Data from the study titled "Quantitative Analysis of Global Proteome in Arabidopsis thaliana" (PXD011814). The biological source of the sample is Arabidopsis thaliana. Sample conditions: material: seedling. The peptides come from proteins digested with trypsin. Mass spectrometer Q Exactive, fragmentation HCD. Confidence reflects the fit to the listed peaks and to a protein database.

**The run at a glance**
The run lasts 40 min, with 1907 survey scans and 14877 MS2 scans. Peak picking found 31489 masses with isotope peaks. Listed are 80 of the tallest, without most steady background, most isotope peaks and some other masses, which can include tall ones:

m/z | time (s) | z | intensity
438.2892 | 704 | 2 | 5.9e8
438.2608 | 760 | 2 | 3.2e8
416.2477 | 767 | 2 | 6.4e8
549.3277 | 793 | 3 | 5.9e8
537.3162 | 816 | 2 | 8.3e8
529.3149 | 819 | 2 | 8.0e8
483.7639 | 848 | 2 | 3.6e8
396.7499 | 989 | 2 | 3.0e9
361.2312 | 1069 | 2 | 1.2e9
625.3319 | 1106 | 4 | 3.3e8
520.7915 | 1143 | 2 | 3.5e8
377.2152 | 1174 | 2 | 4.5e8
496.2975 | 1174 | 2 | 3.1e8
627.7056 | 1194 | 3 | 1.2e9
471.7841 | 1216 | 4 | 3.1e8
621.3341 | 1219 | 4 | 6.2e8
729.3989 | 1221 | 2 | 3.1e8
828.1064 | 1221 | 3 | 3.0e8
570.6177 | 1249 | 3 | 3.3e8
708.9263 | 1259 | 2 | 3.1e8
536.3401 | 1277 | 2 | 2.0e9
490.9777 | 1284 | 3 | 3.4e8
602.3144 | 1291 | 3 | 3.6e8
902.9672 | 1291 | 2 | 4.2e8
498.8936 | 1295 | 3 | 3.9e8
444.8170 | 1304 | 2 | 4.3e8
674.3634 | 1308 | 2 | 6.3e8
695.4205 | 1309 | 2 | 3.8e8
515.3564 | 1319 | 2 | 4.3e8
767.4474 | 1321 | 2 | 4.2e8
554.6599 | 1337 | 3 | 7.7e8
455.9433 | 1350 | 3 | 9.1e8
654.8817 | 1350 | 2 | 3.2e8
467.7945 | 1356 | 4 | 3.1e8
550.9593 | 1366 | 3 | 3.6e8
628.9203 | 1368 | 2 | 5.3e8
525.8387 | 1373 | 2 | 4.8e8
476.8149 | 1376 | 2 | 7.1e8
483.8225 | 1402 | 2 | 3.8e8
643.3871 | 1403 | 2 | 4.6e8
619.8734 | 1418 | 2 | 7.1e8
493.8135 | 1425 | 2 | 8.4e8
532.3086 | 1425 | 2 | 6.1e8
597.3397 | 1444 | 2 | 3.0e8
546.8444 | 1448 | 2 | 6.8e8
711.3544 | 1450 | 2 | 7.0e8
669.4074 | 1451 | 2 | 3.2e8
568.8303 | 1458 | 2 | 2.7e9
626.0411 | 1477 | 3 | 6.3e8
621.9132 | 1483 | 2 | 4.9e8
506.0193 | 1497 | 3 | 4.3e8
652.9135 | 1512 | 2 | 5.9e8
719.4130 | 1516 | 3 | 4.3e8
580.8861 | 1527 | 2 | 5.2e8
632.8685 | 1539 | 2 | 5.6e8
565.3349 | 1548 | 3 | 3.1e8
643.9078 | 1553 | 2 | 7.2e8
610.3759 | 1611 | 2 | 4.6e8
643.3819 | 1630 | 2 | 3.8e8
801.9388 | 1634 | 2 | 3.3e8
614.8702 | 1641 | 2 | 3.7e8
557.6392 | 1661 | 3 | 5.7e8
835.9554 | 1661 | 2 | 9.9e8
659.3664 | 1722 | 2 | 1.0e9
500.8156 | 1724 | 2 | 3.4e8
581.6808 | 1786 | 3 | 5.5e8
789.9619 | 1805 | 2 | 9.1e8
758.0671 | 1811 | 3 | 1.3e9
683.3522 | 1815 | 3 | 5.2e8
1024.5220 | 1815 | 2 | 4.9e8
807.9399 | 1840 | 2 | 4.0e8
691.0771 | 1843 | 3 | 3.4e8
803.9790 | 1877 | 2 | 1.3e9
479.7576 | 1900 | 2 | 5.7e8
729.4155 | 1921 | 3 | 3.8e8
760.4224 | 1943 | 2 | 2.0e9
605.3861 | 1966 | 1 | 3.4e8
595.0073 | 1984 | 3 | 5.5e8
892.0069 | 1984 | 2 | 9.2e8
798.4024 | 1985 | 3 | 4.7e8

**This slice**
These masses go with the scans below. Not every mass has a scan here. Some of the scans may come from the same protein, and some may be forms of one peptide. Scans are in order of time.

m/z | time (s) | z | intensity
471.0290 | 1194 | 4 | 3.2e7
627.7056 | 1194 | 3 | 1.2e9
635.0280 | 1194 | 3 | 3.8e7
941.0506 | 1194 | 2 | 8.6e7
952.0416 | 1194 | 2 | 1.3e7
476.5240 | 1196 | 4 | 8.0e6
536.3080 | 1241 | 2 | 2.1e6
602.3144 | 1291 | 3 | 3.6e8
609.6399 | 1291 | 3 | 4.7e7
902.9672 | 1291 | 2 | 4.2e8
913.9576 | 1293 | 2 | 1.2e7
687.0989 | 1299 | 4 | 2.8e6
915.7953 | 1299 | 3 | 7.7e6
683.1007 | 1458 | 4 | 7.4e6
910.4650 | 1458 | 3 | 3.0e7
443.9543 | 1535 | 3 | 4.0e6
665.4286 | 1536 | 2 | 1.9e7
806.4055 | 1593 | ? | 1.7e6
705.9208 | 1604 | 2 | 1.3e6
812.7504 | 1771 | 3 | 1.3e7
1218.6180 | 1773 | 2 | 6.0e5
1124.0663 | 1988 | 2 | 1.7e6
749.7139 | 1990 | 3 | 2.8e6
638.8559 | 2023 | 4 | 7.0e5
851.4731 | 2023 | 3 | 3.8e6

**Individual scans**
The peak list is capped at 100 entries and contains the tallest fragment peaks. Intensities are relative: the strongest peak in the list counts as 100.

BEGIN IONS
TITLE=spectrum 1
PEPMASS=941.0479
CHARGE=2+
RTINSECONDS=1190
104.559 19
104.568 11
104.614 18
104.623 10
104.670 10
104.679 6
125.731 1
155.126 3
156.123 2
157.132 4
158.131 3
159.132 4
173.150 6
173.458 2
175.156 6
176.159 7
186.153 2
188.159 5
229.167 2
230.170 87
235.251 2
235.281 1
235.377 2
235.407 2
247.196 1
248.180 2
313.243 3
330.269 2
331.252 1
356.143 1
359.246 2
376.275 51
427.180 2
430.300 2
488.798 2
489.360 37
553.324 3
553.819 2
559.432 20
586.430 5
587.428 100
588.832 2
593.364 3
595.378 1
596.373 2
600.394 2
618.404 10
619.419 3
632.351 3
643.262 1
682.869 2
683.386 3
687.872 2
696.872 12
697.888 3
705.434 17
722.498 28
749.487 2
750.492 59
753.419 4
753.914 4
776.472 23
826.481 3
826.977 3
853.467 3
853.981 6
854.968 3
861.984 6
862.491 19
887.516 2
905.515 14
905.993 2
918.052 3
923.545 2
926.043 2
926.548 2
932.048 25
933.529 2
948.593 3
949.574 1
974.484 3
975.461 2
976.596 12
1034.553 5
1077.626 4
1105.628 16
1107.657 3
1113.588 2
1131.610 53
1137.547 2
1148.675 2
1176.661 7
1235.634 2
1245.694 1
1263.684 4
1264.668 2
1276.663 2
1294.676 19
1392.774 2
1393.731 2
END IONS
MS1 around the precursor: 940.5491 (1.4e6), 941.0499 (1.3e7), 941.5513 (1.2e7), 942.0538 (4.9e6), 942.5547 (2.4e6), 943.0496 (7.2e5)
ID: [+229.1629]-K[+229.1629]YPEEASELK[+229.1629]
Estimated probability: 99%
Next best: none close
From: Transketolase-1, chloroplastic (TKL-1, Q8RWV0)
Annotation: y1 at 376.275; y2 at 489.360; y3 at 618.404; y4 at 705.434; y5 at 776.472; y6 at 905.515; y7 at 1034.553; y8 at 1131.610; y9 at 1294.676; b1 at 587.428; b2 at 750.492; b4 at 976.596; b5 at 1105.628; b5++ at 553.324; b6 at 1176.661; b6++ at 588.832; b7 at 1263.684; b7++ at 632.351; b8++ at 696.872; b9++ at 753.419; y1-NH3 at 359.246; y3-H2O at 600.394; y6-H2O at 887.516; y8-H2O at 1113.588; y9-H2O at 1276.663; b7-H2O at 1245.694; b8-H2O++ at 687.872; a1 at 559.432; a2 at 722.498; a4 at 948.593; a6 at 1148.675; p-H2O++ at 932.048; int(PEE) at 356.143; int(PEEA) at 427.180; int(PEEASE) at 643.262; intact tag at 230.170; b9++ isotope at 753.914

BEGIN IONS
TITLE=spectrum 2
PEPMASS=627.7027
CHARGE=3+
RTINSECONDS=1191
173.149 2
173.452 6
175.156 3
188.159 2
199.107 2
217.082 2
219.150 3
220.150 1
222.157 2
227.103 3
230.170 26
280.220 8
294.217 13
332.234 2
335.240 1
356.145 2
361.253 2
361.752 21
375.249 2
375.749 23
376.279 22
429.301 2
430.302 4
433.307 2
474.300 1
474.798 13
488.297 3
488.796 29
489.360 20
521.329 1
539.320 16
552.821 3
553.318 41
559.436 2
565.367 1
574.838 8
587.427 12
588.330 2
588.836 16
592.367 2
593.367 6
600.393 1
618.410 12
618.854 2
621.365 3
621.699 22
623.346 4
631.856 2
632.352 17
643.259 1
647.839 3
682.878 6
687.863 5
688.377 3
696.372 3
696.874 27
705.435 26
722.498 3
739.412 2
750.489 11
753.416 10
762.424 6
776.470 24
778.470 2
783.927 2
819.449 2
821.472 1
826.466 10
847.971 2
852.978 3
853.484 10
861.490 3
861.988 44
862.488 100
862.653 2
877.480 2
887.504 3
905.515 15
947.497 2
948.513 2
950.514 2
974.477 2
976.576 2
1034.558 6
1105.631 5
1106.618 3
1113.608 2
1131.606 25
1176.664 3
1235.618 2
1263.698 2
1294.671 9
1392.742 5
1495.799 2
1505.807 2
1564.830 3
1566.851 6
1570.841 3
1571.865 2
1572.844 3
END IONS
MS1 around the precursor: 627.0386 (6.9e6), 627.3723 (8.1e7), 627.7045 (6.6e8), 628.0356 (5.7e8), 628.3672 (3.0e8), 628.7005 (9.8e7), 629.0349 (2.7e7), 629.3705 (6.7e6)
Same neutral mass as scan 1, in a different charge state and at about the same time. Shared peaks include scan 1's y1, y2, y4, y5, y6, y7, y8 and y9.
ID: [+229.1629]-K[+229.1629]YPEEASELK[+229.1629]
Estimated probability: 99%
Next best: none close
From: Transketolase-1, chloroplastic (TKL-1, Q8RWV0)
Annotation: y1 at 376.279; y2 at 489.360; y4 at 705.435; y5 at 776.470; y6 at 905.515; y7 at 1034.558; y8 at 1131.606; y9 at 1294.671; y9++ at 647.839; b1 at 587.427; b1++ at 294.217; b2 at 750.489; b2++ at 375.749; b4 at 976.576; b4++ at 488.796; b5 at 1105.631; b5++ at 553.318; b6 at 1176.664; b6++ at 588.836; b7 at 1263.698; b7++ at 632.352; b8 at 1392.742; b8++ at 696.874; b9++ at 753.416; y3-H2O at 600.393; y6-H2O at 887.504; y8-H2O at 1113.608; b7-H2O++ at 623.346; b8-H2O++ at 687.863; a1 at 559.436; a2 at 722.498; p-H2O+++ at 621.699; int(PE-CO) at 199.107; int(SE) at 217.082; int(PE) at 227.103; int(PEE) at 356.145; int(PEEASE) at 643.259; intact tag at 230.170

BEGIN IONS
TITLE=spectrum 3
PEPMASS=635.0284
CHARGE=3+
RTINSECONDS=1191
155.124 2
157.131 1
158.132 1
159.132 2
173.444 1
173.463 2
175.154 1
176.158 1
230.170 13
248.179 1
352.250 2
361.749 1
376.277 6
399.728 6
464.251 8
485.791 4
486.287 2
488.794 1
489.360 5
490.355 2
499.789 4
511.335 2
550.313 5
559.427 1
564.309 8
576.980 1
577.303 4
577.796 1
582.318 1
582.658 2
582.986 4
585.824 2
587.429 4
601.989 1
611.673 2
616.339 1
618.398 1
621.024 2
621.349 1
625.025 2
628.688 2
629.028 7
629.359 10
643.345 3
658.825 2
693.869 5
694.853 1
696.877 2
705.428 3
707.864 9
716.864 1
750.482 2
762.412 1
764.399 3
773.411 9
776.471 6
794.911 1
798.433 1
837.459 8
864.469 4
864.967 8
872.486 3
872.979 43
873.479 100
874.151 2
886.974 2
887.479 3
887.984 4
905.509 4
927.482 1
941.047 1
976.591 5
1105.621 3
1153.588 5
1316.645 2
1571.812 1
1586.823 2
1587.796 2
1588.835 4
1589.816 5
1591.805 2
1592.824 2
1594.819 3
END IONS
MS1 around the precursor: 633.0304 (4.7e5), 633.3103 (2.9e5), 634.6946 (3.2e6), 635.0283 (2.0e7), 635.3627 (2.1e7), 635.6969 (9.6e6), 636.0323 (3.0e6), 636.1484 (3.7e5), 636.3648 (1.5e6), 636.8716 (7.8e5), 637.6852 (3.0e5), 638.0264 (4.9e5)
Against scan 2, the neutral mass is about 21.98 Da heavier. The peaks in common include scan 2's b1, b2, b4, b4++, y1, y2, y4 and y5. Shifted by that mass, divided by the ion's charge: scan 2's b5++ to 564.309, b7++ to 643.345, b8++ to 707.864, b9++ to 764.399, y6 to 927.482.
ID: [+229.1629]-K[+229.1629]YPEEASELK[+229.1629] plus a sodium ion in place of a proton (+21.982 Da), site not determined
Estimated probability: 90%
Next best: none close
From: Transketolase-1, chloroplastic (TKL-1, Q8RWV0)
Annotation: y1 at 376.277; y2 at 489.360; y3 at 618.398; y4 at 705.428; y5 at 776.471; y6 at 927.482; y6++ at 464.251; y8 at 1153.588; y8++ at 577.303; y9 at 1316.645; y9++ at 658.825; b1 at 587.429; b2 at 750.482; b4 at 976.591; b4++ at 488.794; b5++ at 564.309; b7++ at 643.345; b8++ at 707.864; b9++ at 764.399; a1 at 559.427; p-H2O+++ at 629.028; p-NH3+++ at 629.359; intact tag at 230.170

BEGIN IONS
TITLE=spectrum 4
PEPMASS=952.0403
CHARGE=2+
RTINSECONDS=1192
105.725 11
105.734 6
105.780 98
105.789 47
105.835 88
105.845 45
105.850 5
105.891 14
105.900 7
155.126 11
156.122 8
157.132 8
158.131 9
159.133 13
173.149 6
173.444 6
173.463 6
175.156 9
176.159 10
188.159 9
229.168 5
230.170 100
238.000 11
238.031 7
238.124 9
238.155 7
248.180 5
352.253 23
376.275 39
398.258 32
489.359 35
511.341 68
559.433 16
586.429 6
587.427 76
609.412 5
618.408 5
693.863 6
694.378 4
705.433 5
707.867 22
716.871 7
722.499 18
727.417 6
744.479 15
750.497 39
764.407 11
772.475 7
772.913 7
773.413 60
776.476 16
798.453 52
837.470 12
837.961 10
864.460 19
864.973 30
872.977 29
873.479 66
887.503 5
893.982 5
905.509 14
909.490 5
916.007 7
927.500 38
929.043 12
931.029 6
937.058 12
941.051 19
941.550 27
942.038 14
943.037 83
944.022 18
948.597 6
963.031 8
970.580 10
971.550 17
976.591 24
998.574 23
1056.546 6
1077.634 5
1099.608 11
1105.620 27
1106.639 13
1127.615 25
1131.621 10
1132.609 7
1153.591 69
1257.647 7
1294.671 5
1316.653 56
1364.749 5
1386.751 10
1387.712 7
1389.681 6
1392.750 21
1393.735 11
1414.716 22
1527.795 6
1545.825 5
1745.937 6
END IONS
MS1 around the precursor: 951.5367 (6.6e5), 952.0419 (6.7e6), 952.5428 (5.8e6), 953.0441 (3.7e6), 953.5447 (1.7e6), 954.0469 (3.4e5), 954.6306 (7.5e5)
Same neutral mass as scan 3, in a different charge state and at about the same time. A modification may sit on another residue here, which would move the fragments between the two sites. Shared peaks include that scan's b4, b8++, b9++, y1, y2, y6, y8 and y9.
ID: [+229.1629]-K[+229.1629]YPEEASELK[+229.1629] with a sodium ion in place of a proton (+21.982 Da); the site is not settled
Estimated probability: 90%
Next best: none close
From: Transketolase-1, chloroplastic (TKL-1, Q8RWV0)
Annotation: y1 at 376.275; y2 at 489.359; y4 at 727.417; y5 at 798.453; y6 at 927.500; y7 at 1056.546; y8 at 1153.591; y9 at 1316.653; b1 at 587.427; b2 at 750.497; b4 at 976.591; b5 at 1105.620; b8 at 1414.716; b8++ at 707.867; b9 at 1527.795; b9++ at 764.407; y6-H2O at 909.490; a1 at 559.433; a2 at 722.499; a4 at 948.597; a5 at 1077.634; p-H2O++ at 943.037; intact tag at 230.170

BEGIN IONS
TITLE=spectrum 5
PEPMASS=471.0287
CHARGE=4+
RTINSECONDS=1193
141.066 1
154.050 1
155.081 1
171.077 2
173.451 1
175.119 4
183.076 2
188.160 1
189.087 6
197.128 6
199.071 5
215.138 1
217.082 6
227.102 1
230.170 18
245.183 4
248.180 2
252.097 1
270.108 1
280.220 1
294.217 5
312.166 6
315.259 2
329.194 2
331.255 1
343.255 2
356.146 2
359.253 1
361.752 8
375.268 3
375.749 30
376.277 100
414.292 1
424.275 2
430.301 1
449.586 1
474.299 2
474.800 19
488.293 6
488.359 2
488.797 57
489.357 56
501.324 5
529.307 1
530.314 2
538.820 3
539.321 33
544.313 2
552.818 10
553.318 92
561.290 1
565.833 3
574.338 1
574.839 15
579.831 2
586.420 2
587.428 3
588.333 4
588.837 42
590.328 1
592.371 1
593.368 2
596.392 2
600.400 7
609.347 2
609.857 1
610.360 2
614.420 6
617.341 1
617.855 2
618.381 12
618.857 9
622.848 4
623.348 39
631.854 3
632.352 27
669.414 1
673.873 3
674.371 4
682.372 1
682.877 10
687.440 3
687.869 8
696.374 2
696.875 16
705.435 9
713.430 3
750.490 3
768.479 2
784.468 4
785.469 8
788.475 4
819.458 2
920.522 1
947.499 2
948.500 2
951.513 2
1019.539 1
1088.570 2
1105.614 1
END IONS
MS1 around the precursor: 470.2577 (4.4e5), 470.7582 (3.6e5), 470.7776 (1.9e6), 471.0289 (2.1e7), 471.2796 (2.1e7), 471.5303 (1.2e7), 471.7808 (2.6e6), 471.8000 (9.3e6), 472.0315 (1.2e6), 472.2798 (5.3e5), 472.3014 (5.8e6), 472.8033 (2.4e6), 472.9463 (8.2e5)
The same neutral mass as scan 2, at another charge and at about the same time. Shared peaks include scan 2's b4++, b5++, b6++, b7++, b8++, y1, y2 and y4.
ID: [+229.1629]-K[+229.1629]YPEEASELK[+229.1629]
Estimated probability: 99%
Next best: none close
From: Transketolase-1, chloroplastic (TKL-1, Q8RWV0)
Annotation: y1 at 376.277; y2 at 489.357; y2++ at 245.183; y4 at 705.435; b1 at 587.428; b1++ at 294.217; b2 at 750.490; b2++ at 375.749; b3++ at 424.275; b4++ at 488.797; b5++ at 553.318; b6++ at 588.837; b7++ at 632.352; b8++ at 696.875; y1-NH3 at 359.253; b5-H2O++ at 544.313; b6-H2O++ at 579.831; b7-H2O++ at 623.348; b8-H2O++ at 687.869; int(SE-CO) at 189.087; int(SE-H2O) at 199.071; int(SE) at 217.082; int(PE) at 227.102; int(PEE) at 356.146; intact tag at 230.170
Likely interfering peptide: [+229.1629]-LASIPGR, 2+, precursor 471.80. Ions: y1 at 175.119; y3 at 329.194; b2 at 414.292; b3 at 501.324; y5 at 529.307; b6 at 768.479

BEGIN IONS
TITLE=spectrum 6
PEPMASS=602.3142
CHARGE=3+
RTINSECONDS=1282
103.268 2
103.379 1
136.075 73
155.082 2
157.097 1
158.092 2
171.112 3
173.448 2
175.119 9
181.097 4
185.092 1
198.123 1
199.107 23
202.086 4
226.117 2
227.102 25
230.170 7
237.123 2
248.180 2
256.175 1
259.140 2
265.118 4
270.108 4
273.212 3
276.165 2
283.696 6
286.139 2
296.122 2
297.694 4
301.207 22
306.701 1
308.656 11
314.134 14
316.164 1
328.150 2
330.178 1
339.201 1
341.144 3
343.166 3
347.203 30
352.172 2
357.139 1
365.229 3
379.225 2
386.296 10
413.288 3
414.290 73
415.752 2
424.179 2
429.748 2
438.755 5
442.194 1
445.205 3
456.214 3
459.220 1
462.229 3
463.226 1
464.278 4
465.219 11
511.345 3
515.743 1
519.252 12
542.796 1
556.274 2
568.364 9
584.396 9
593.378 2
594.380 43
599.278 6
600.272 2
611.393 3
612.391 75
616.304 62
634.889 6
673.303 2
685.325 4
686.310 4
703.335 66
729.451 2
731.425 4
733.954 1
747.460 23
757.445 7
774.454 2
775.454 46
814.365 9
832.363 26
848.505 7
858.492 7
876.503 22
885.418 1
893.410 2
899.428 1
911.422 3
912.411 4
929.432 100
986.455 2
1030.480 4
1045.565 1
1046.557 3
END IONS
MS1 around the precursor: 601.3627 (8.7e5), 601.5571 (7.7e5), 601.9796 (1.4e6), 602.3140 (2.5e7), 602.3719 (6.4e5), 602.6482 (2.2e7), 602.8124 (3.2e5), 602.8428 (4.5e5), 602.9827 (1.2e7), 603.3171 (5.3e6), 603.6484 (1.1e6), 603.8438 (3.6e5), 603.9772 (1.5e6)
ID: [+229.1629]-ALPTYTPESPGDATR
Estimated probability: 99%
Next best: none close
From: Transketolase-1, chloroplastic (TKL-1, Q8RWV0)
Annotation: y1 at 175.119; y2 at 276.165; y3 at 347.203; y4 at 462.229; y5 at 519.252; y6 at 616.304; y6++ at 308.656; y7 at 703.335; y7++ at 352.172; y9 at 929.432; y9++ at 465.219; y10 at 1030.480; y10++ at 515.743; b1 at 301.207; b2 at 414.290; b3 at 511.345; b4 at 612.391; b5 at 775.454; b6 at 876.503; y1-NH3 at 158.092; y2-NH3 at 259.140; y3-NH3 at 330.178; y4-NH3 at 445.205; y6-NH3 at 599.278; y7-H2O at 685.325; y7-NH3 at 686.310; y7-H2O++ at 343.166; y8-H2O at 814.365; y9-H2O at 911.422; y9-NH3 at 912.411; y9-H2O++ at 456.214; b4-H2O at 594.380; b5-H2O at 757.445; b6-H2O at 858.492; a1 at 273.212; a2 at 386.296; a4 at 584.396; a5 at 747.460; a6 at 848.505; int(PG) at 155.082; int(SP-CO) at 157.097; int(PT-CO) at 171.112; int(PT-H2O) at 181.097; int(SP) at 185.092; int(PT) at 199.107; int(PE) at 227.102; int(TY-CO) at 237.123; int(TY) at 265.118; int(PGD) at 270.108; int(PES-H2O) at 296.122; int(PES) at 314.134; int(TPE) at 328.150; int(PGDA) at 341.144; int(SPGD) at 357.139; int(PGDAT) at 442.194; immonium Y at 136.075; intact tag at 230.170

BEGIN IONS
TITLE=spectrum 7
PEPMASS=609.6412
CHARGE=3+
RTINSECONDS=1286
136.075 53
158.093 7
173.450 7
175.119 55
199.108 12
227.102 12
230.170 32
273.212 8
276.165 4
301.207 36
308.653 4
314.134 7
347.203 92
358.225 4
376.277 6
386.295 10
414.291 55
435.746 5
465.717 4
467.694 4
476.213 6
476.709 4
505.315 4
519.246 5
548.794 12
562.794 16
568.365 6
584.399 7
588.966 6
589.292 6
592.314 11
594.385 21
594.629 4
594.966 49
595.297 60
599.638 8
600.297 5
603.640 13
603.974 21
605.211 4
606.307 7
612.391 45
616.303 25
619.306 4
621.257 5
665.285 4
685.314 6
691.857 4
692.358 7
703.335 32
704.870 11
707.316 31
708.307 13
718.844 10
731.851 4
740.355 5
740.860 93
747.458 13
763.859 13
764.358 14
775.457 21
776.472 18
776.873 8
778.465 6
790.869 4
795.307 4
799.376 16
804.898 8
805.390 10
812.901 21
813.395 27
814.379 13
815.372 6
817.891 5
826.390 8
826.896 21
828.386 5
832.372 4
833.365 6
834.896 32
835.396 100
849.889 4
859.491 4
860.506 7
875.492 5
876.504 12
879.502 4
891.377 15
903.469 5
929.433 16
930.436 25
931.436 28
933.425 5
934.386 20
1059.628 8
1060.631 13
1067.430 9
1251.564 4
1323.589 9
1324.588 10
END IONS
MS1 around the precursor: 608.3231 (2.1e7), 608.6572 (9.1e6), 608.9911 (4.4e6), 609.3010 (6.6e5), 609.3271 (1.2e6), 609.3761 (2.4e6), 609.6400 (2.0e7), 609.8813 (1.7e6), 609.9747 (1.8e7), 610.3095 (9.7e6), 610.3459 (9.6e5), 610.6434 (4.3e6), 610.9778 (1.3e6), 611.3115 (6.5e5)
Against scan 6, this peptide measures about 21.98 Da heavier. Shared peaks include that scan's b6, y1, y2, y3, y5, y6, y6++ and y7. Shifted by that mass, divided by the ion's charge: scan 6's y9++ to 476.213.
ID: [+229.1629]-ALPTYTPESPGDATR + a sodium ion in place of a proton (+21.982 Da) (site open)
Estimated probability: 90%
Next best: none close
From: Transketolase-1, chloroplastic (TKL-1, Q8RWV0)
Annotation: y1 at 175.119; y2 at 276.165; y3 at 347.203; y5 at 519.246; y6 at 616.303; y6++ at 308.653; y7 at 703.335; y9++ at 476.213; y13++ at 707.316; y14++ at 763.859; b1 at 301.207; b2 at 414.291; b4 at 612.391; b5 at 775.457; b6 at 876.504; y1-NH3 at 158.093; y9-NH3 at 934.386; y9-NH3++ at 467.694; b4-H2O at 594.385; a1 at 273.212; a2 at 386.295; a4 at 584.399; a5 at 747.458; p-H2O+++ at 603.640; immonium Y at 136.075; intact tag at 230.170; p-H2O+++ isotope at 603.974; y14++ isotope at 764.358

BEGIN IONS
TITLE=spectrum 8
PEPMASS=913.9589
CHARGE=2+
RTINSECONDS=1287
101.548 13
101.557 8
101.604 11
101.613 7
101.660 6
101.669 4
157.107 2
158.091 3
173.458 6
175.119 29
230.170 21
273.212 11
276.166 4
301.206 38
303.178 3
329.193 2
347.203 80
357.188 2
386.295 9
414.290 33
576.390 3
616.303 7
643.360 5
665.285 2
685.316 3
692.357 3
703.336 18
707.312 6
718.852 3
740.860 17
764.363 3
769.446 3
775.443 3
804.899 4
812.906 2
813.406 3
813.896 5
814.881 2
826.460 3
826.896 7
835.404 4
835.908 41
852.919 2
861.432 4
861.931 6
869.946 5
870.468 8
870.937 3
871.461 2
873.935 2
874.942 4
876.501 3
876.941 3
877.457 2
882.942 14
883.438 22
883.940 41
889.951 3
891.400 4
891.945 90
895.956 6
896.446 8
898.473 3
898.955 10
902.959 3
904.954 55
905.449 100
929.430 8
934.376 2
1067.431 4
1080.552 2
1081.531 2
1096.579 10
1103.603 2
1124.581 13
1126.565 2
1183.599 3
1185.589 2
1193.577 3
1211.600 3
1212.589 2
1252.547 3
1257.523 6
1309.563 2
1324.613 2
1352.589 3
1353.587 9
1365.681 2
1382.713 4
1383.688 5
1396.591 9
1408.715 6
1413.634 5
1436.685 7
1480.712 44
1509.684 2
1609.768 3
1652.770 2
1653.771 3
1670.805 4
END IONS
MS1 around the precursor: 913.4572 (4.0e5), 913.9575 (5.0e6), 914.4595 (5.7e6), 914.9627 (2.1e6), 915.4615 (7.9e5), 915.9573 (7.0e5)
The same neutral mass as scan 7, in a different charge state and at about the same time. The peaks in common include that scan's b2, b6, y1, y2, y3, y6, y7 and y13++.
ID: [+229.1629]-ALPTYTPESPGDATR with a sodium ion in place of a proton (+21.982 Da) (unlocalised)
Estimated probability: 90%
Next best: none close
From: Transketolase-1, chloroplastic (TKL-1, Q8RWV0)
Annotation: y1 at 175.119; y2 at 276.166; y3 at 347.203; y6 at 616.303; y7 at 703.336; y13 at 1413.634; y13++ at 707.312; b1 at 301.206; b2 at 414.290; b6 at 876.501; b8 at 1124.581; b9 at 1211.600; b11 at 1365.681; b12 at 1480.712; y1-H2O at 157.107; y1-NH3 at 158.091; y3-H2O at 329.193; y9-NH3 at 934.376; y13-NH3 at 1396.591; y14-NH3 at 1509.684; a1 at 273.212; a2 at 386.295; a8 at 1096.579; p-H2O++ at 904.954; p-NH3++ at 905.449; intact tag at 230.170

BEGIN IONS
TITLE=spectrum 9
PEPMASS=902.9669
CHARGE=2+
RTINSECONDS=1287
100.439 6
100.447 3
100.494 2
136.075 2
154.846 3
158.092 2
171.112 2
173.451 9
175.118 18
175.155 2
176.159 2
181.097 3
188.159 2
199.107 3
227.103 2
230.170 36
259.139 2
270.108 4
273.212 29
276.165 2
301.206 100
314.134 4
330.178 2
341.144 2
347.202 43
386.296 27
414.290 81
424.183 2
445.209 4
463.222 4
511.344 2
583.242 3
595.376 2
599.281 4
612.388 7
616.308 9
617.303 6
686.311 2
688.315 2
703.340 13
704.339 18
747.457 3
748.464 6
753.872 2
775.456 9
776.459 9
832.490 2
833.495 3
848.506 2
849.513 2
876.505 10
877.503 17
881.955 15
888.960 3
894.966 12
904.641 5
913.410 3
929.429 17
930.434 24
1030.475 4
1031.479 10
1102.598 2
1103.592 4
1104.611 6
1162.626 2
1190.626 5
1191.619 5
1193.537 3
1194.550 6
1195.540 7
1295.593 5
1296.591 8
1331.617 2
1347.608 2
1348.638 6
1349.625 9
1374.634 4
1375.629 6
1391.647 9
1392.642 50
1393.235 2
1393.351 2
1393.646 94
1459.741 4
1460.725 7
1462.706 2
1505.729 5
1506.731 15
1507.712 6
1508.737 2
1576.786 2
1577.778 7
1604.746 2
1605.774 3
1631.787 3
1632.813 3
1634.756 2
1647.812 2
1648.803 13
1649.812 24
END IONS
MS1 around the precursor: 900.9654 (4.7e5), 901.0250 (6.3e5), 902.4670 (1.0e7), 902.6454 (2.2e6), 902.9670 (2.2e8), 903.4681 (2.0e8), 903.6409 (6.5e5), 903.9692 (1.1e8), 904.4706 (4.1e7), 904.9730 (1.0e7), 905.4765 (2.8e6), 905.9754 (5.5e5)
Same neutral mass as scan 6, at another charge and at about the same time. Shared peaks include scan 6's b6, y1, y2, y3, y6, y7, y9 and y10.
ID: [+229.1629]-ALPTYTPESPGDATR
Estimated probability: 99%
Next best: none close
From: Transketolase-1, chloroplastic (TKL-1, Q8RWV0)
Annotation: y1 at 175.118; y2 at 276.165; y3 at 347.202; y6 at 616.308; y7 at 703.340; y9 at 929.429; y10 at 1030.475; y11 at 1193.537; y13 at 1391.647; b1 at 301.206; b2 at 414.290; b3 at 511.344; b4 at 612.388; b5 at 775.456; b6 at 876.505; b8 at 1102.598; y1-NH3 at 158.092; y2-NH3 at 259.139; y3-NH3 at 330.178; y4-NH3 at 445.209; y6-NH3 at 599.281; y7-NH3 at 686.311; y13-NH3 at 1374.634; a1 at 273.212; a2 at 386.296; a5 at 747.457; a6 at 848.506; int(PT-CO) at 171.112; int(PT-H2O) at 181.097; int(PT) at 199.107; int(PE) at 227.103; int(PGD) at 270.108; int(PES) at 314.134; int(PGDA) at 341.144; immonium Y at 136.075; intact tag at 230.170; y13-NH3 isotope at 1375.629

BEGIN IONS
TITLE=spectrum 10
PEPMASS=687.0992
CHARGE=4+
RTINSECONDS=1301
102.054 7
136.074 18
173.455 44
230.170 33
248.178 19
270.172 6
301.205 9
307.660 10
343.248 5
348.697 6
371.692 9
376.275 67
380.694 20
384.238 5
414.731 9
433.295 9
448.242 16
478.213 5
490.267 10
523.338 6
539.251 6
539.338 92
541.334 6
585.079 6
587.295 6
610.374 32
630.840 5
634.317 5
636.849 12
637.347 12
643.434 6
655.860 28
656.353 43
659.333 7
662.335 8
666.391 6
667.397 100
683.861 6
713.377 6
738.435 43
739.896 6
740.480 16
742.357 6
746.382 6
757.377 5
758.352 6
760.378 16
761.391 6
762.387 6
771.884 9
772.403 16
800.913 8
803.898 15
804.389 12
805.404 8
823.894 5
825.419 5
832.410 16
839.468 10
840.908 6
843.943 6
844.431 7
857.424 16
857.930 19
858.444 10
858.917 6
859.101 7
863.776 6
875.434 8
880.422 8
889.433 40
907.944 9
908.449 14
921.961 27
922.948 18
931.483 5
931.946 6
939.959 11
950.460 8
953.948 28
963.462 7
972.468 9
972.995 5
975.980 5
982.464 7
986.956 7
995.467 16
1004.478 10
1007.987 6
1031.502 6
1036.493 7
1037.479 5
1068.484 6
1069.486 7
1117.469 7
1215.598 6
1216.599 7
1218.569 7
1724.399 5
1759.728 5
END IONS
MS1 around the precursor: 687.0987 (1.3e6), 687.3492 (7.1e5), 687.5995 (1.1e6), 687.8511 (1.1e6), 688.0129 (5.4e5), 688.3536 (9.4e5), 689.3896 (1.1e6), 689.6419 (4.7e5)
ID: [+229.1629]-AM[+15.9949]PNTLM[+15.9949]FRPADGNETAGAYK[+229.1629]
Estimated probability: 99%
Next best: none close
From: Transketolase-1, chloroplastic (TKL-1, Q8RWV0)
Annotation: y1 at 376.275; y2 at 539.338; y2++ at 270.172; y3 at 610.374; y4 at 667.397; y5 at 738.435; y6 at 839.468; b1 at 301.205; b2 at 448.242; b4 at 659.333; b5 at 760.378; b9++ at 662.335; b11++ at 746.382; b12++ at 803.898; b13++ at 832.410; b14++ at 889.433; b15++ at 953.948; b16++ at 1004.478; b13-NH3++ at 823.894; b14-H2O++ at 880.422; b16-H2O++ at 995.467; immonium E at 102.054; immonium Y at 136.074; intact tag at 230.170

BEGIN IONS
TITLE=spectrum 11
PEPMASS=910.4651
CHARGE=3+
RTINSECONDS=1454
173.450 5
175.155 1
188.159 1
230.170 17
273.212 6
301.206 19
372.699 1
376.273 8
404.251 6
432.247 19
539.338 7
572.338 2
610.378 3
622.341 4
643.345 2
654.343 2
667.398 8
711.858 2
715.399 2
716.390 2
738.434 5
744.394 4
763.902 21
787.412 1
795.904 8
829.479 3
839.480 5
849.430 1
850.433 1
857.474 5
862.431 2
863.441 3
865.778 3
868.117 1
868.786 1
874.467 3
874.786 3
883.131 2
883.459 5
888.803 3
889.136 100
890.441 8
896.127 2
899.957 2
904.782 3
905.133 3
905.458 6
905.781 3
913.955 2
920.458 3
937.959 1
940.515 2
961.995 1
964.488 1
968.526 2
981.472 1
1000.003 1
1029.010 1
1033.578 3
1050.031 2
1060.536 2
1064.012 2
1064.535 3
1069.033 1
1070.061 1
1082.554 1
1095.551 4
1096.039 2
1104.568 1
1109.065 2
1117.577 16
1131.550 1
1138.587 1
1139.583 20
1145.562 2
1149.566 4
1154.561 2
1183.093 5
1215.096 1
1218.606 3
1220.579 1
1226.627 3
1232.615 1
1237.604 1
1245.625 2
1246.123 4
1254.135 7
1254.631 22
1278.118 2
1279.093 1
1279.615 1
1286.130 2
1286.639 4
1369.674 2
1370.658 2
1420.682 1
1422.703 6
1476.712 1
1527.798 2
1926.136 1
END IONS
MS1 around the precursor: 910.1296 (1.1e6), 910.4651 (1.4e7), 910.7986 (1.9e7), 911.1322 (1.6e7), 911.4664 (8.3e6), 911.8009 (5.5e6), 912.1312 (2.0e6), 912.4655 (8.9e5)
Relative to scan 10, the neutral mass is about 15.99 Da lighter. The peaks in common include that scan's b1, y1, y2, y3, y4, y5 and y6. Shifted by that mass, divided by the ion's charge: that scan's b2 to 432.247, b4 to 643.345, b5 to 744.394, b9++ to 654.343, b12++ to 795.904.
ID: [+229.1629]-AMPNTLM[+15.9949]FRPADGNETAGAYK[+229.1629]
Estimated probability: 99%
Next best: none close
From: Transketolase-1, chloroplastic (TKL-1, Q8RWV0)
Annotation: y1 at 376.273; y2 at 539.338; y3 at 610.378; y4 at 667.398; y5 at 738.434; y6 at 839.480; y7 at 968.526; y8 at 1082.554; y9 at 1139.583; y10 at 1254.631; y12 at 1422.703; y12++ at 711.858; y14++ at 863.441; y19++ at 1149.566; y20++ at 1215.096; b1 at 301.206; b2 at 432.247; b4 at 643.345; b5 at 744.394; b6 at 857.474; b9++ at 654.343; b12++ at 795.904; b19++ at 1096.039; y10-NH3 at 1237.604; y19-CH4SO++ at 1117.577; y20-CH4SO++ at 1183.093; b7-CH4SO at 940.515; a1 at 273.212; a2 at 404.251; a6 at 829.479; p-CH4SO+++ at 889.136; p-NH3+++ at 904.782; intact tag at 230.170

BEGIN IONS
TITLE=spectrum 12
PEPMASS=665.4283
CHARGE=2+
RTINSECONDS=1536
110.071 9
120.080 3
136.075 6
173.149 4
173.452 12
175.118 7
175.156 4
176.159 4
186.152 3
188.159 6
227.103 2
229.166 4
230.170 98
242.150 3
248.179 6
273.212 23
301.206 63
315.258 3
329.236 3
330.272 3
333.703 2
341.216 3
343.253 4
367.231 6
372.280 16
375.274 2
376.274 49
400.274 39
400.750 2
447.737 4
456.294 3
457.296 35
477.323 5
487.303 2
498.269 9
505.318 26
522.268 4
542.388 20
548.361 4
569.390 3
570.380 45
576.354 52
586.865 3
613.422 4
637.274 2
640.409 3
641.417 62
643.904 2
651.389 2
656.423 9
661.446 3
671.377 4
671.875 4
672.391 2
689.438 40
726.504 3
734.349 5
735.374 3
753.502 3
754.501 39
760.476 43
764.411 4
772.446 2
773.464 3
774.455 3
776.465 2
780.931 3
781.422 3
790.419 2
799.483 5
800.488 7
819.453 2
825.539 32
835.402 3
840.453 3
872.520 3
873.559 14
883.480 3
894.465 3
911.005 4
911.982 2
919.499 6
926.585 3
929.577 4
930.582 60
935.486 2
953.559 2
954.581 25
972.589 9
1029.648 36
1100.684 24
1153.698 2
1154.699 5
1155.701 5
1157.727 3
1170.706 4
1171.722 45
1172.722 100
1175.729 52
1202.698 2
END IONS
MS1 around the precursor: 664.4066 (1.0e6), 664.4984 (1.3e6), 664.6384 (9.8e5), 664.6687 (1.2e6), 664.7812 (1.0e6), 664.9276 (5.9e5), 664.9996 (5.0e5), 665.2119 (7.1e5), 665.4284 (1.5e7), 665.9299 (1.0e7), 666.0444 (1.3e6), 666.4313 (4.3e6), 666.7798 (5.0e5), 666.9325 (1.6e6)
ID: [+229.1629]-AVGLALAEK[+229.1629]
Estimated probability: 99%
Next best: none close
From: Transketolase-1, chloroplastic (TKL-1, Q8RWV0) (or a close relative)
Annotation: y1 at 376.274; y2 at 505.318; y3 at 576.354; y4 at 689.438; y5 at 760.476; y6 at 873.559; y7 at 930.582; y8 at 1029.648; b1 at 301.206; b2 at 400.274; b3 at 457.296; b4 at 570.380; b5 at 641.417; b6 at 754.501; b7 at 825.539; b8 at 954.581; y2-H2O at 487.303; a1 at 273.212; a2 at 372.280; a4 at 542.388; a5 at 613.422; a6 at 726.504; a8 at 926.585; p-H2O++ at 656.423; int(GLA) at 242.150; int(VGLA) at 341.216; intact tag at 230.170

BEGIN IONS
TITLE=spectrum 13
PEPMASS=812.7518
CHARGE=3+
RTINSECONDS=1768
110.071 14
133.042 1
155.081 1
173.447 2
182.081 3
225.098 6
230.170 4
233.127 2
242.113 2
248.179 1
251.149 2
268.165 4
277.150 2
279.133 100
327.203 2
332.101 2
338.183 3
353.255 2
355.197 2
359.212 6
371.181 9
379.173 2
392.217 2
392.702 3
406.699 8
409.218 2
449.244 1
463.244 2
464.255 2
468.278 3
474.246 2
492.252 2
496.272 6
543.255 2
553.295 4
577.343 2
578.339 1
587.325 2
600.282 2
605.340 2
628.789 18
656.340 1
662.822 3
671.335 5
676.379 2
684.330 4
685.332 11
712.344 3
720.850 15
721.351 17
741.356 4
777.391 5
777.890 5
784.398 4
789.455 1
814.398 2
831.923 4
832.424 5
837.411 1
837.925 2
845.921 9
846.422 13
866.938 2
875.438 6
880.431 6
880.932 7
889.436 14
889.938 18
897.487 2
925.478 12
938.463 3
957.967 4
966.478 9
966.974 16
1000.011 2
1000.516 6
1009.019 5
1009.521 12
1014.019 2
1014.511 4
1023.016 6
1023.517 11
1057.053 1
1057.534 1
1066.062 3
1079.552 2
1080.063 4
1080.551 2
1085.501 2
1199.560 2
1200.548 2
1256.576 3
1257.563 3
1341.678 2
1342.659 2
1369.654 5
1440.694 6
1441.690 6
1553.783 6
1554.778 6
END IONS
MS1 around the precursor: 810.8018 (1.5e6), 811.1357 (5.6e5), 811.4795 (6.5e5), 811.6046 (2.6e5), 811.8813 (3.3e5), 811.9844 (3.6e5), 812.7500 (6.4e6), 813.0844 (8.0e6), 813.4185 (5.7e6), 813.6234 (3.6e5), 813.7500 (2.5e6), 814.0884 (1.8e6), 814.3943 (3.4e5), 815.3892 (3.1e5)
ID: [+229.1629]-EHGMGAIC[+57.0215]NGIALHSPGLIPY
Estimated probability: 99%
Next best: none close
From: Transketolase-1, chloroplastic (TKL-1, Q8RWV0)
Annotation: y1 at 182.081; y2 at 279.133; y3 at 392.217; y13++ at 676.379; b1 at 359.212; b2 at 496.272; b3 at 553.295; b3++ at 277.150; b4 at 684.330; b5 at 741.356; b5++ at 371.181; b6++ at 406.699; b7 at 925.478; b7++ at 463.244; b8 at 1085.501; b8++ at 543.255; b9 at 1199.560; b9++ at 600.282; b10 at 1256.576; b10++ at 628.789; b11 at 1369.654; b11++ at 685.332; b12 at 1440.694; b12++ at 720.850; b13 at 1553.783; b13++ at 777.391; b14++ at 845.921; b15++ at 889.436; b17++ at 966.478; b18++ at 1023.016; b19++ at 1079.552; b12-NH3++ at 712.344; b14-NH3++ at 837.411; b15-H2O++ at 880.431; b15-NH3++ at 880.932; b17-NH3++ at 957.967; b18-H2O++ at 1014.019; b18-NH3++ at 1014.511; a2 at 468.278; a4 at 656.340; a7 at 897.487; int(PG) at 155.081; int(HS) at 225.098; int(SPG) at 242.113; int(LH) at 251.149; int(PGL) at 268.165; int(C[+57.0215]NG) at 332.101; int(LHS) at 338.183; int(SPGL) at 355.197; int(HSPG) at 379.173; int(ALHS) at 409.218; immonium H at 110.071; immonium C(cam) at 133.042; intact tag at 230.170; b12++ isotope at 721.351; b13++ isotope at 777.890; b14++ isotope at 846.422; b15++ isotope at 889.938; b17++ isotope at 966.974; b18++ isotope at 1023.517; b19++ isotope at 1080.063; b12 isotope at 1441.690; b13 isotope at 1554.778

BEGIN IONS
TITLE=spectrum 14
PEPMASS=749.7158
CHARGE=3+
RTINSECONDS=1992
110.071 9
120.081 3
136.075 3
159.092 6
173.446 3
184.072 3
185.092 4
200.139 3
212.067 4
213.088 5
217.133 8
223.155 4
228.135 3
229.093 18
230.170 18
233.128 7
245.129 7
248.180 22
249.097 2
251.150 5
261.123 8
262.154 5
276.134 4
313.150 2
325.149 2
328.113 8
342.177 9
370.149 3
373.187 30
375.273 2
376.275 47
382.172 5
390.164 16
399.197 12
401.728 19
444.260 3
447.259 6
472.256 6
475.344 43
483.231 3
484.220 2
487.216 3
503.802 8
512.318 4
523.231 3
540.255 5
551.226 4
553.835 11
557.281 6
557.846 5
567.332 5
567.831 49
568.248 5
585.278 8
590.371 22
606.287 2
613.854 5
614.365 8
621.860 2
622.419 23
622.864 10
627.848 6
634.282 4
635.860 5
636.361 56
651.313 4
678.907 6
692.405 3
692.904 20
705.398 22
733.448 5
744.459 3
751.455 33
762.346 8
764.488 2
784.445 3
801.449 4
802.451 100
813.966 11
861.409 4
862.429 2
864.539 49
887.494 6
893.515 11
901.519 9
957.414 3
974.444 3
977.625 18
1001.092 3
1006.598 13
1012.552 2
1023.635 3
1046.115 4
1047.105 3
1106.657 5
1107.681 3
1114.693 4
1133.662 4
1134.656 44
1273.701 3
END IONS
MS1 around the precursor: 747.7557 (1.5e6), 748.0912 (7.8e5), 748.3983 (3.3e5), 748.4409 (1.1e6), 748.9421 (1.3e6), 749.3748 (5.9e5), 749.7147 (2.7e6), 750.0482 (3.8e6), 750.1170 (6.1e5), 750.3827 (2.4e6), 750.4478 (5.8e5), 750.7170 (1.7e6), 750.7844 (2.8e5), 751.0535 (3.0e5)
ID: NNLGWPYEPFQVPDDVK[+229.1629]
Estimated probability: 99%
Next best: none close
From: Transketolase-1, chloroplastic (TKL-1, Q8RWV0)
Annotation: y1 at 376.275; y2 at 475.344; y3 at 590.371; y4 at 705.398; y5 at 802.451; y5++ at 401.728; y6 at 901.519; y9 at 1273.701; b2 at 229.093; b3 at 342.177; b4 at 399.197; b5 at 585.278; b8 at 974.444; y5-H2O at 784.445; y7-NH3 at 1012.552; b2-NH3 at 212.067; b3-NH3 at 325.149; b4-NH3 at 382.172; b5-NH3 at 568.248; b8-NH3 at 957.414; a5 at 557.281; int(PDD) at 328.113; int(PFQ) at 373.187; int(PYE) at 390.164; int(PFQV) at 472.256; int(PYEP) at 487.216; int(PYEPFQ) at 762.346; immonium F at 120.081; immonium Y at 136.075; immonium W at 159.092; intact tag at 230.170

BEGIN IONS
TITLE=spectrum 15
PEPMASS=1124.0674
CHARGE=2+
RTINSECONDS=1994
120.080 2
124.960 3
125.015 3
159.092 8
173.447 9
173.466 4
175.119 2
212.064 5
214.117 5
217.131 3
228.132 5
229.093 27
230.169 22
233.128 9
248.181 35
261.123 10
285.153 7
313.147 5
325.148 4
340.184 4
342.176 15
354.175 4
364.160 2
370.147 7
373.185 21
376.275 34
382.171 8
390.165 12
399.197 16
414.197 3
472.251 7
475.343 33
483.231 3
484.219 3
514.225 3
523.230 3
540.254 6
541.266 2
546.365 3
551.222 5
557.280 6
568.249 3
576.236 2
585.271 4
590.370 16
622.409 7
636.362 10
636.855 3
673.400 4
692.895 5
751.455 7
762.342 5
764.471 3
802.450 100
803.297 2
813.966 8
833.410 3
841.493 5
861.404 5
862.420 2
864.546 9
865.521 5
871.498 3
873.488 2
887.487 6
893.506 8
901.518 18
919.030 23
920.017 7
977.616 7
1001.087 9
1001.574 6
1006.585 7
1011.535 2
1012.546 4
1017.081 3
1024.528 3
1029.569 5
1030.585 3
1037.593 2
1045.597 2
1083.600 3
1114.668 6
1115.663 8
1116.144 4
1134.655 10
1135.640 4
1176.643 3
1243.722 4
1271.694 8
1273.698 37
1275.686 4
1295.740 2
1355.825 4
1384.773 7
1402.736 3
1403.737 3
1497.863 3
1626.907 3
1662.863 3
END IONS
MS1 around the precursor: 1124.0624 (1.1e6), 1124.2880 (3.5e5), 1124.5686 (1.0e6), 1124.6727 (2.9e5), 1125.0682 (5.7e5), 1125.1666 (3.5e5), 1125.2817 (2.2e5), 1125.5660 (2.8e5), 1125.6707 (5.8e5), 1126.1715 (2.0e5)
The same neutral mass as scan 14, in a different charge state and at about the same time. Recurring here: that scan's b4, b5, y1, y2, y3, y5, y6 and y9.
ID: NNLGWPYEPFQVPDDVK[+229.1629]
Estimated probability: 99%
Next best: none close
From: Transketolase-1, chloroplastic (TKL-1, Q8RWV0)
Annotation: y1 at 376.275; y2 at 475.343; y3 at 590.370; y5 at 802.450; y6 at 901.518; y7 at 1029.569; y8 at 1176.643; y9 at 1273.698; y10 at 1402.736; y12 at 1662.863; b2 at 229.093; b3 at 342.176; b4 at 399.197; b5 at 585.271; y7-NH3 at 1012.546; b2-NH3 at 212.064; b3-NH3 at 325.148; b4-NH3 at 382.171; b5-NH3 at 568.249; a5 at 557.280; int(NL) at 228.132; int(PY-CO) at 233.128; int(PY) at 261.123; int(NLG) at 285.153; int(PFQ) at 373.185; int(PYE) at 390.165; int(PFQV) at 472.251; int(PYEPFQ) at 762.342; immonium F at 120.080; immonium W at 159.092; intact tag at 230.169; y10 isotope at 1403.737

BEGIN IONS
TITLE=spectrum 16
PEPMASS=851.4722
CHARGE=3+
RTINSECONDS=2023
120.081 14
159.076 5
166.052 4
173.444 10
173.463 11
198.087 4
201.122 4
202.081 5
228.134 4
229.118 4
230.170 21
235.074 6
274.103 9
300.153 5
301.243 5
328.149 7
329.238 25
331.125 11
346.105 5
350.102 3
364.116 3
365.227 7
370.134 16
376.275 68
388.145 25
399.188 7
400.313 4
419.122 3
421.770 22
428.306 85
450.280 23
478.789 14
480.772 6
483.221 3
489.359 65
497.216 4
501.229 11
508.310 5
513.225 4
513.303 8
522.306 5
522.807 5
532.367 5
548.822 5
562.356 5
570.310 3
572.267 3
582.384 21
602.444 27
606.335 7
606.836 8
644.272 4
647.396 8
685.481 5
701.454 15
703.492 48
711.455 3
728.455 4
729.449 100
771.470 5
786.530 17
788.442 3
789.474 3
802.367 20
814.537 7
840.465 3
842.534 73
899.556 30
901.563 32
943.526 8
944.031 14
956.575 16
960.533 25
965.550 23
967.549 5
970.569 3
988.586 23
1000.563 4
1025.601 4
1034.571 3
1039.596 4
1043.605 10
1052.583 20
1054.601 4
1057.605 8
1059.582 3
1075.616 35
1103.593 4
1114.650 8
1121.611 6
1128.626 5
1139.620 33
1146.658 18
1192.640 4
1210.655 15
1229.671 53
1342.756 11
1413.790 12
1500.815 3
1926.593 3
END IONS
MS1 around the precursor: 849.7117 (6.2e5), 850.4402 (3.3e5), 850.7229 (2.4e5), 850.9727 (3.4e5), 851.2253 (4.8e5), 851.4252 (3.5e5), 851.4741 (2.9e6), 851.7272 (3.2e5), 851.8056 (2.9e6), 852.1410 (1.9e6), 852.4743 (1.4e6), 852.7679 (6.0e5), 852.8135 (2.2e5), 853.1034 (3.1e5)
ID: [+229.1629]-VVPGFLGGSADLASSN[+0.9840]M[+15.9949]TLLK[+229.1629]
Estimated probability: 99%
Next best: none close
From: Transketolase-1, chloroplastic (TKL-1, Q8RWV0)
Annotation: y1 at 376.275; y2 at 489.359; y3 at 602.444; y4 at 703.492; y6 at 965.550; y7 at 1052.583; y8 at 1139.620; y8++ at 570.310; y9 at 1210.655; b1 at 329.238; b2 at 428.306; b4 at 582.384; b5 at 729.449; b6 at 842.534; b7 at 899.556; b8 at 956.575; b9 at 1043.605; b10 at 1114.650; b11 at 1229.671; b12 at 1342.756; b13 at 1413.790; b14 at 1500.815; y4-H2O at 685.481; y5-CH4SO at 786.530; y7-CH4SO at 988.586; y7-H2O at 1034.571; y8-CH4SO at 1075.616; y8-H2O at 1121.611; y9-CH4SO at 1146.658; y9-H2O at 1192.640; y20-H2O++ at 1103.593; b9-H2O at 1025.601; a1 at 301.243; a2 at 400.313; a5 at 701.454; a6 at 814.537; int(SA) at 159.076; int(DL-CO) at 201.122; int(GGS) at 202.081; int(LGG) at 228.134; int(DL) at 229.118; int(SAD) at 274.103; int(ADL) at 300.153; int(GSAD) at 331.125; int(N[+0.9840]M[+15.9949]T-H2O) at 346.105; int(SN[+0.9840]M[+15.9949]) at 350.102; int(N[+0.9840]M[+15.9949]T) at 364.116; immonium F at 120.081; intact tag at 230.170

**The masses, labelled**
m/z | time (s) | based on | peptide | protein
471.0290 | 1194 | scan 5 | [+229.1629]-K[+229.1629]YPEEASELK[+229.1629] | TKL-1
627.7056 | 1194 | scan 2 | [+229.1629]-K[+229.1629]YPEEASELK[+229.1629] | TKL-1
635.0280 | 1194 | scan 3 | [+229.1629]-K[+229.1629]YPEEASELK[+229.1629] with a sodium ion in place of a proton (+21.982 Da); the site is not settled | TKL-1
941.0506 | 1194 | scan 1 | [+229.1629]-K[+229.1629]YPEEASELK[+229.1629] | TKL-1
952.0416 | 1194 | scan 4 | [+229.1629]-K[+229.1629]YPEEASELK[+229.1629] with a sodium ion in place of a proton (+21.982 Da); the site is not settled | TKL-1
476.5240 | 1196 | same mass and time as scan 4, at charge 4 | [+229.1629]-K[+229.1629]YPEEASELK[+229.1629] + a sodium ion in place of a proton (+21.982 Da) (site open) | TKL-1
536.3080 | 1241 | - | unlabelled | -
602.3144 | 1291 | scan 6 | [+229.1629]-ALPTYTPESPGDATR | TKL-1
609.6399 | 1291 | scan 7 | [+229.1629]-ALPTYTPESPGDATR and a sodium ion in place of a proton (+21.982 Da), position not fixed by the fragments | TKL-1
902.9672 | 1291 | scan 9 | [+229.1629]-ALPTYTPESPGDATR | TKL-1
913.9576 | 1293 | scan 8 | [+229.1629]-ALPTYTPESPGDATR with a sodium ion in place of a proton (+21.982 Da) (unlocalised) | TKL-1
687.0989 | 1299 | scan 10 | [+229.1629]-AM[+15.9949]PNTLM[+15.9949]FRPADGNETAGAYK[+229.1629] | TKL-1
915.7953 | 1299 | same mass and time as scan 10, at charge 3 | [+229.1629]-AM[+15.9949]PNTLM[+15.9949]FRPADGNETAGAYK[+229.1629] | TKL-1
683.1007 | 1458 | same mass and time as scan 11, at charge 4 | [+229.1629]-AMPNTLM[+15.9949]FRPADGNETAGAYK[+229.1629] | TKL-1
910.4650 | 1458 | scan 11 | [+229.1629]-AMPNTLM[+15.9949]FRPADGNETAGAYK[+229.1629] | TKL-1
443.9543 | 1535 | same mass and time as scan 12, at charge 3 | [+229.1629]-AVGLALAEK[+229.1629] | TKL-1 (or a close relative)
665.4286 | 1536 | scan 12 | [+229.1629]-AVGLALAEK[+229.1629] | TKL-1 (or a close relative)
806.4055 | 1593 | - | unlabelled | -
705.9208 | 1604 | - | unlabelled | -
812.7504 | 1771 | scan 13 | [+229.1629]-EHGMGAIC[+57.0215]NGIALHSPGLIPY | TKL-1
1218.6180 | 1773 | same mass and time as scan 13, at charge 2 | [+229.1629]-EHGMGAIC[+57.0215]NGIALHSPGLIPY | TKL-1
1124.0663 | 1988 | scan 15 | NNLGWPYEPFQVPDDVK[+229.1629] | TKL-1
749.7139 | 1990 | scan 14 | NNLGWPYEPFQVPDDVK[+229.1629] | TKL-1
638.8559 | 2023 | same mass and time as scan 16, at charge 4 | [+229.1629]-VVPGFLGGSADLASSN[+0.9840]M[+15.9949]TLLK[+229.1629] | TKL-1
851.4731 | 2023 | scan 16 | [+229.1629]-VVPGFLGGSADLASSN[+0.9840]M[+15.9949]TLLK[+229.1629] | TKL-1

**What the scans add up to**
- Scans 1, 2, 3, 4, 5, 6, 7, 8, 9, 10, 11, 12, 13, 14, 15 and 16: 7 peptides of Transketolase-1, chloroplastic (TKL-1, Q8RWV0). These scans cover residues 201-209, 354-370, 397-406, 420-434, 447-467, 488-508 and 562-582 of its 741 residues. 1 of the peptides could also come from a close relative.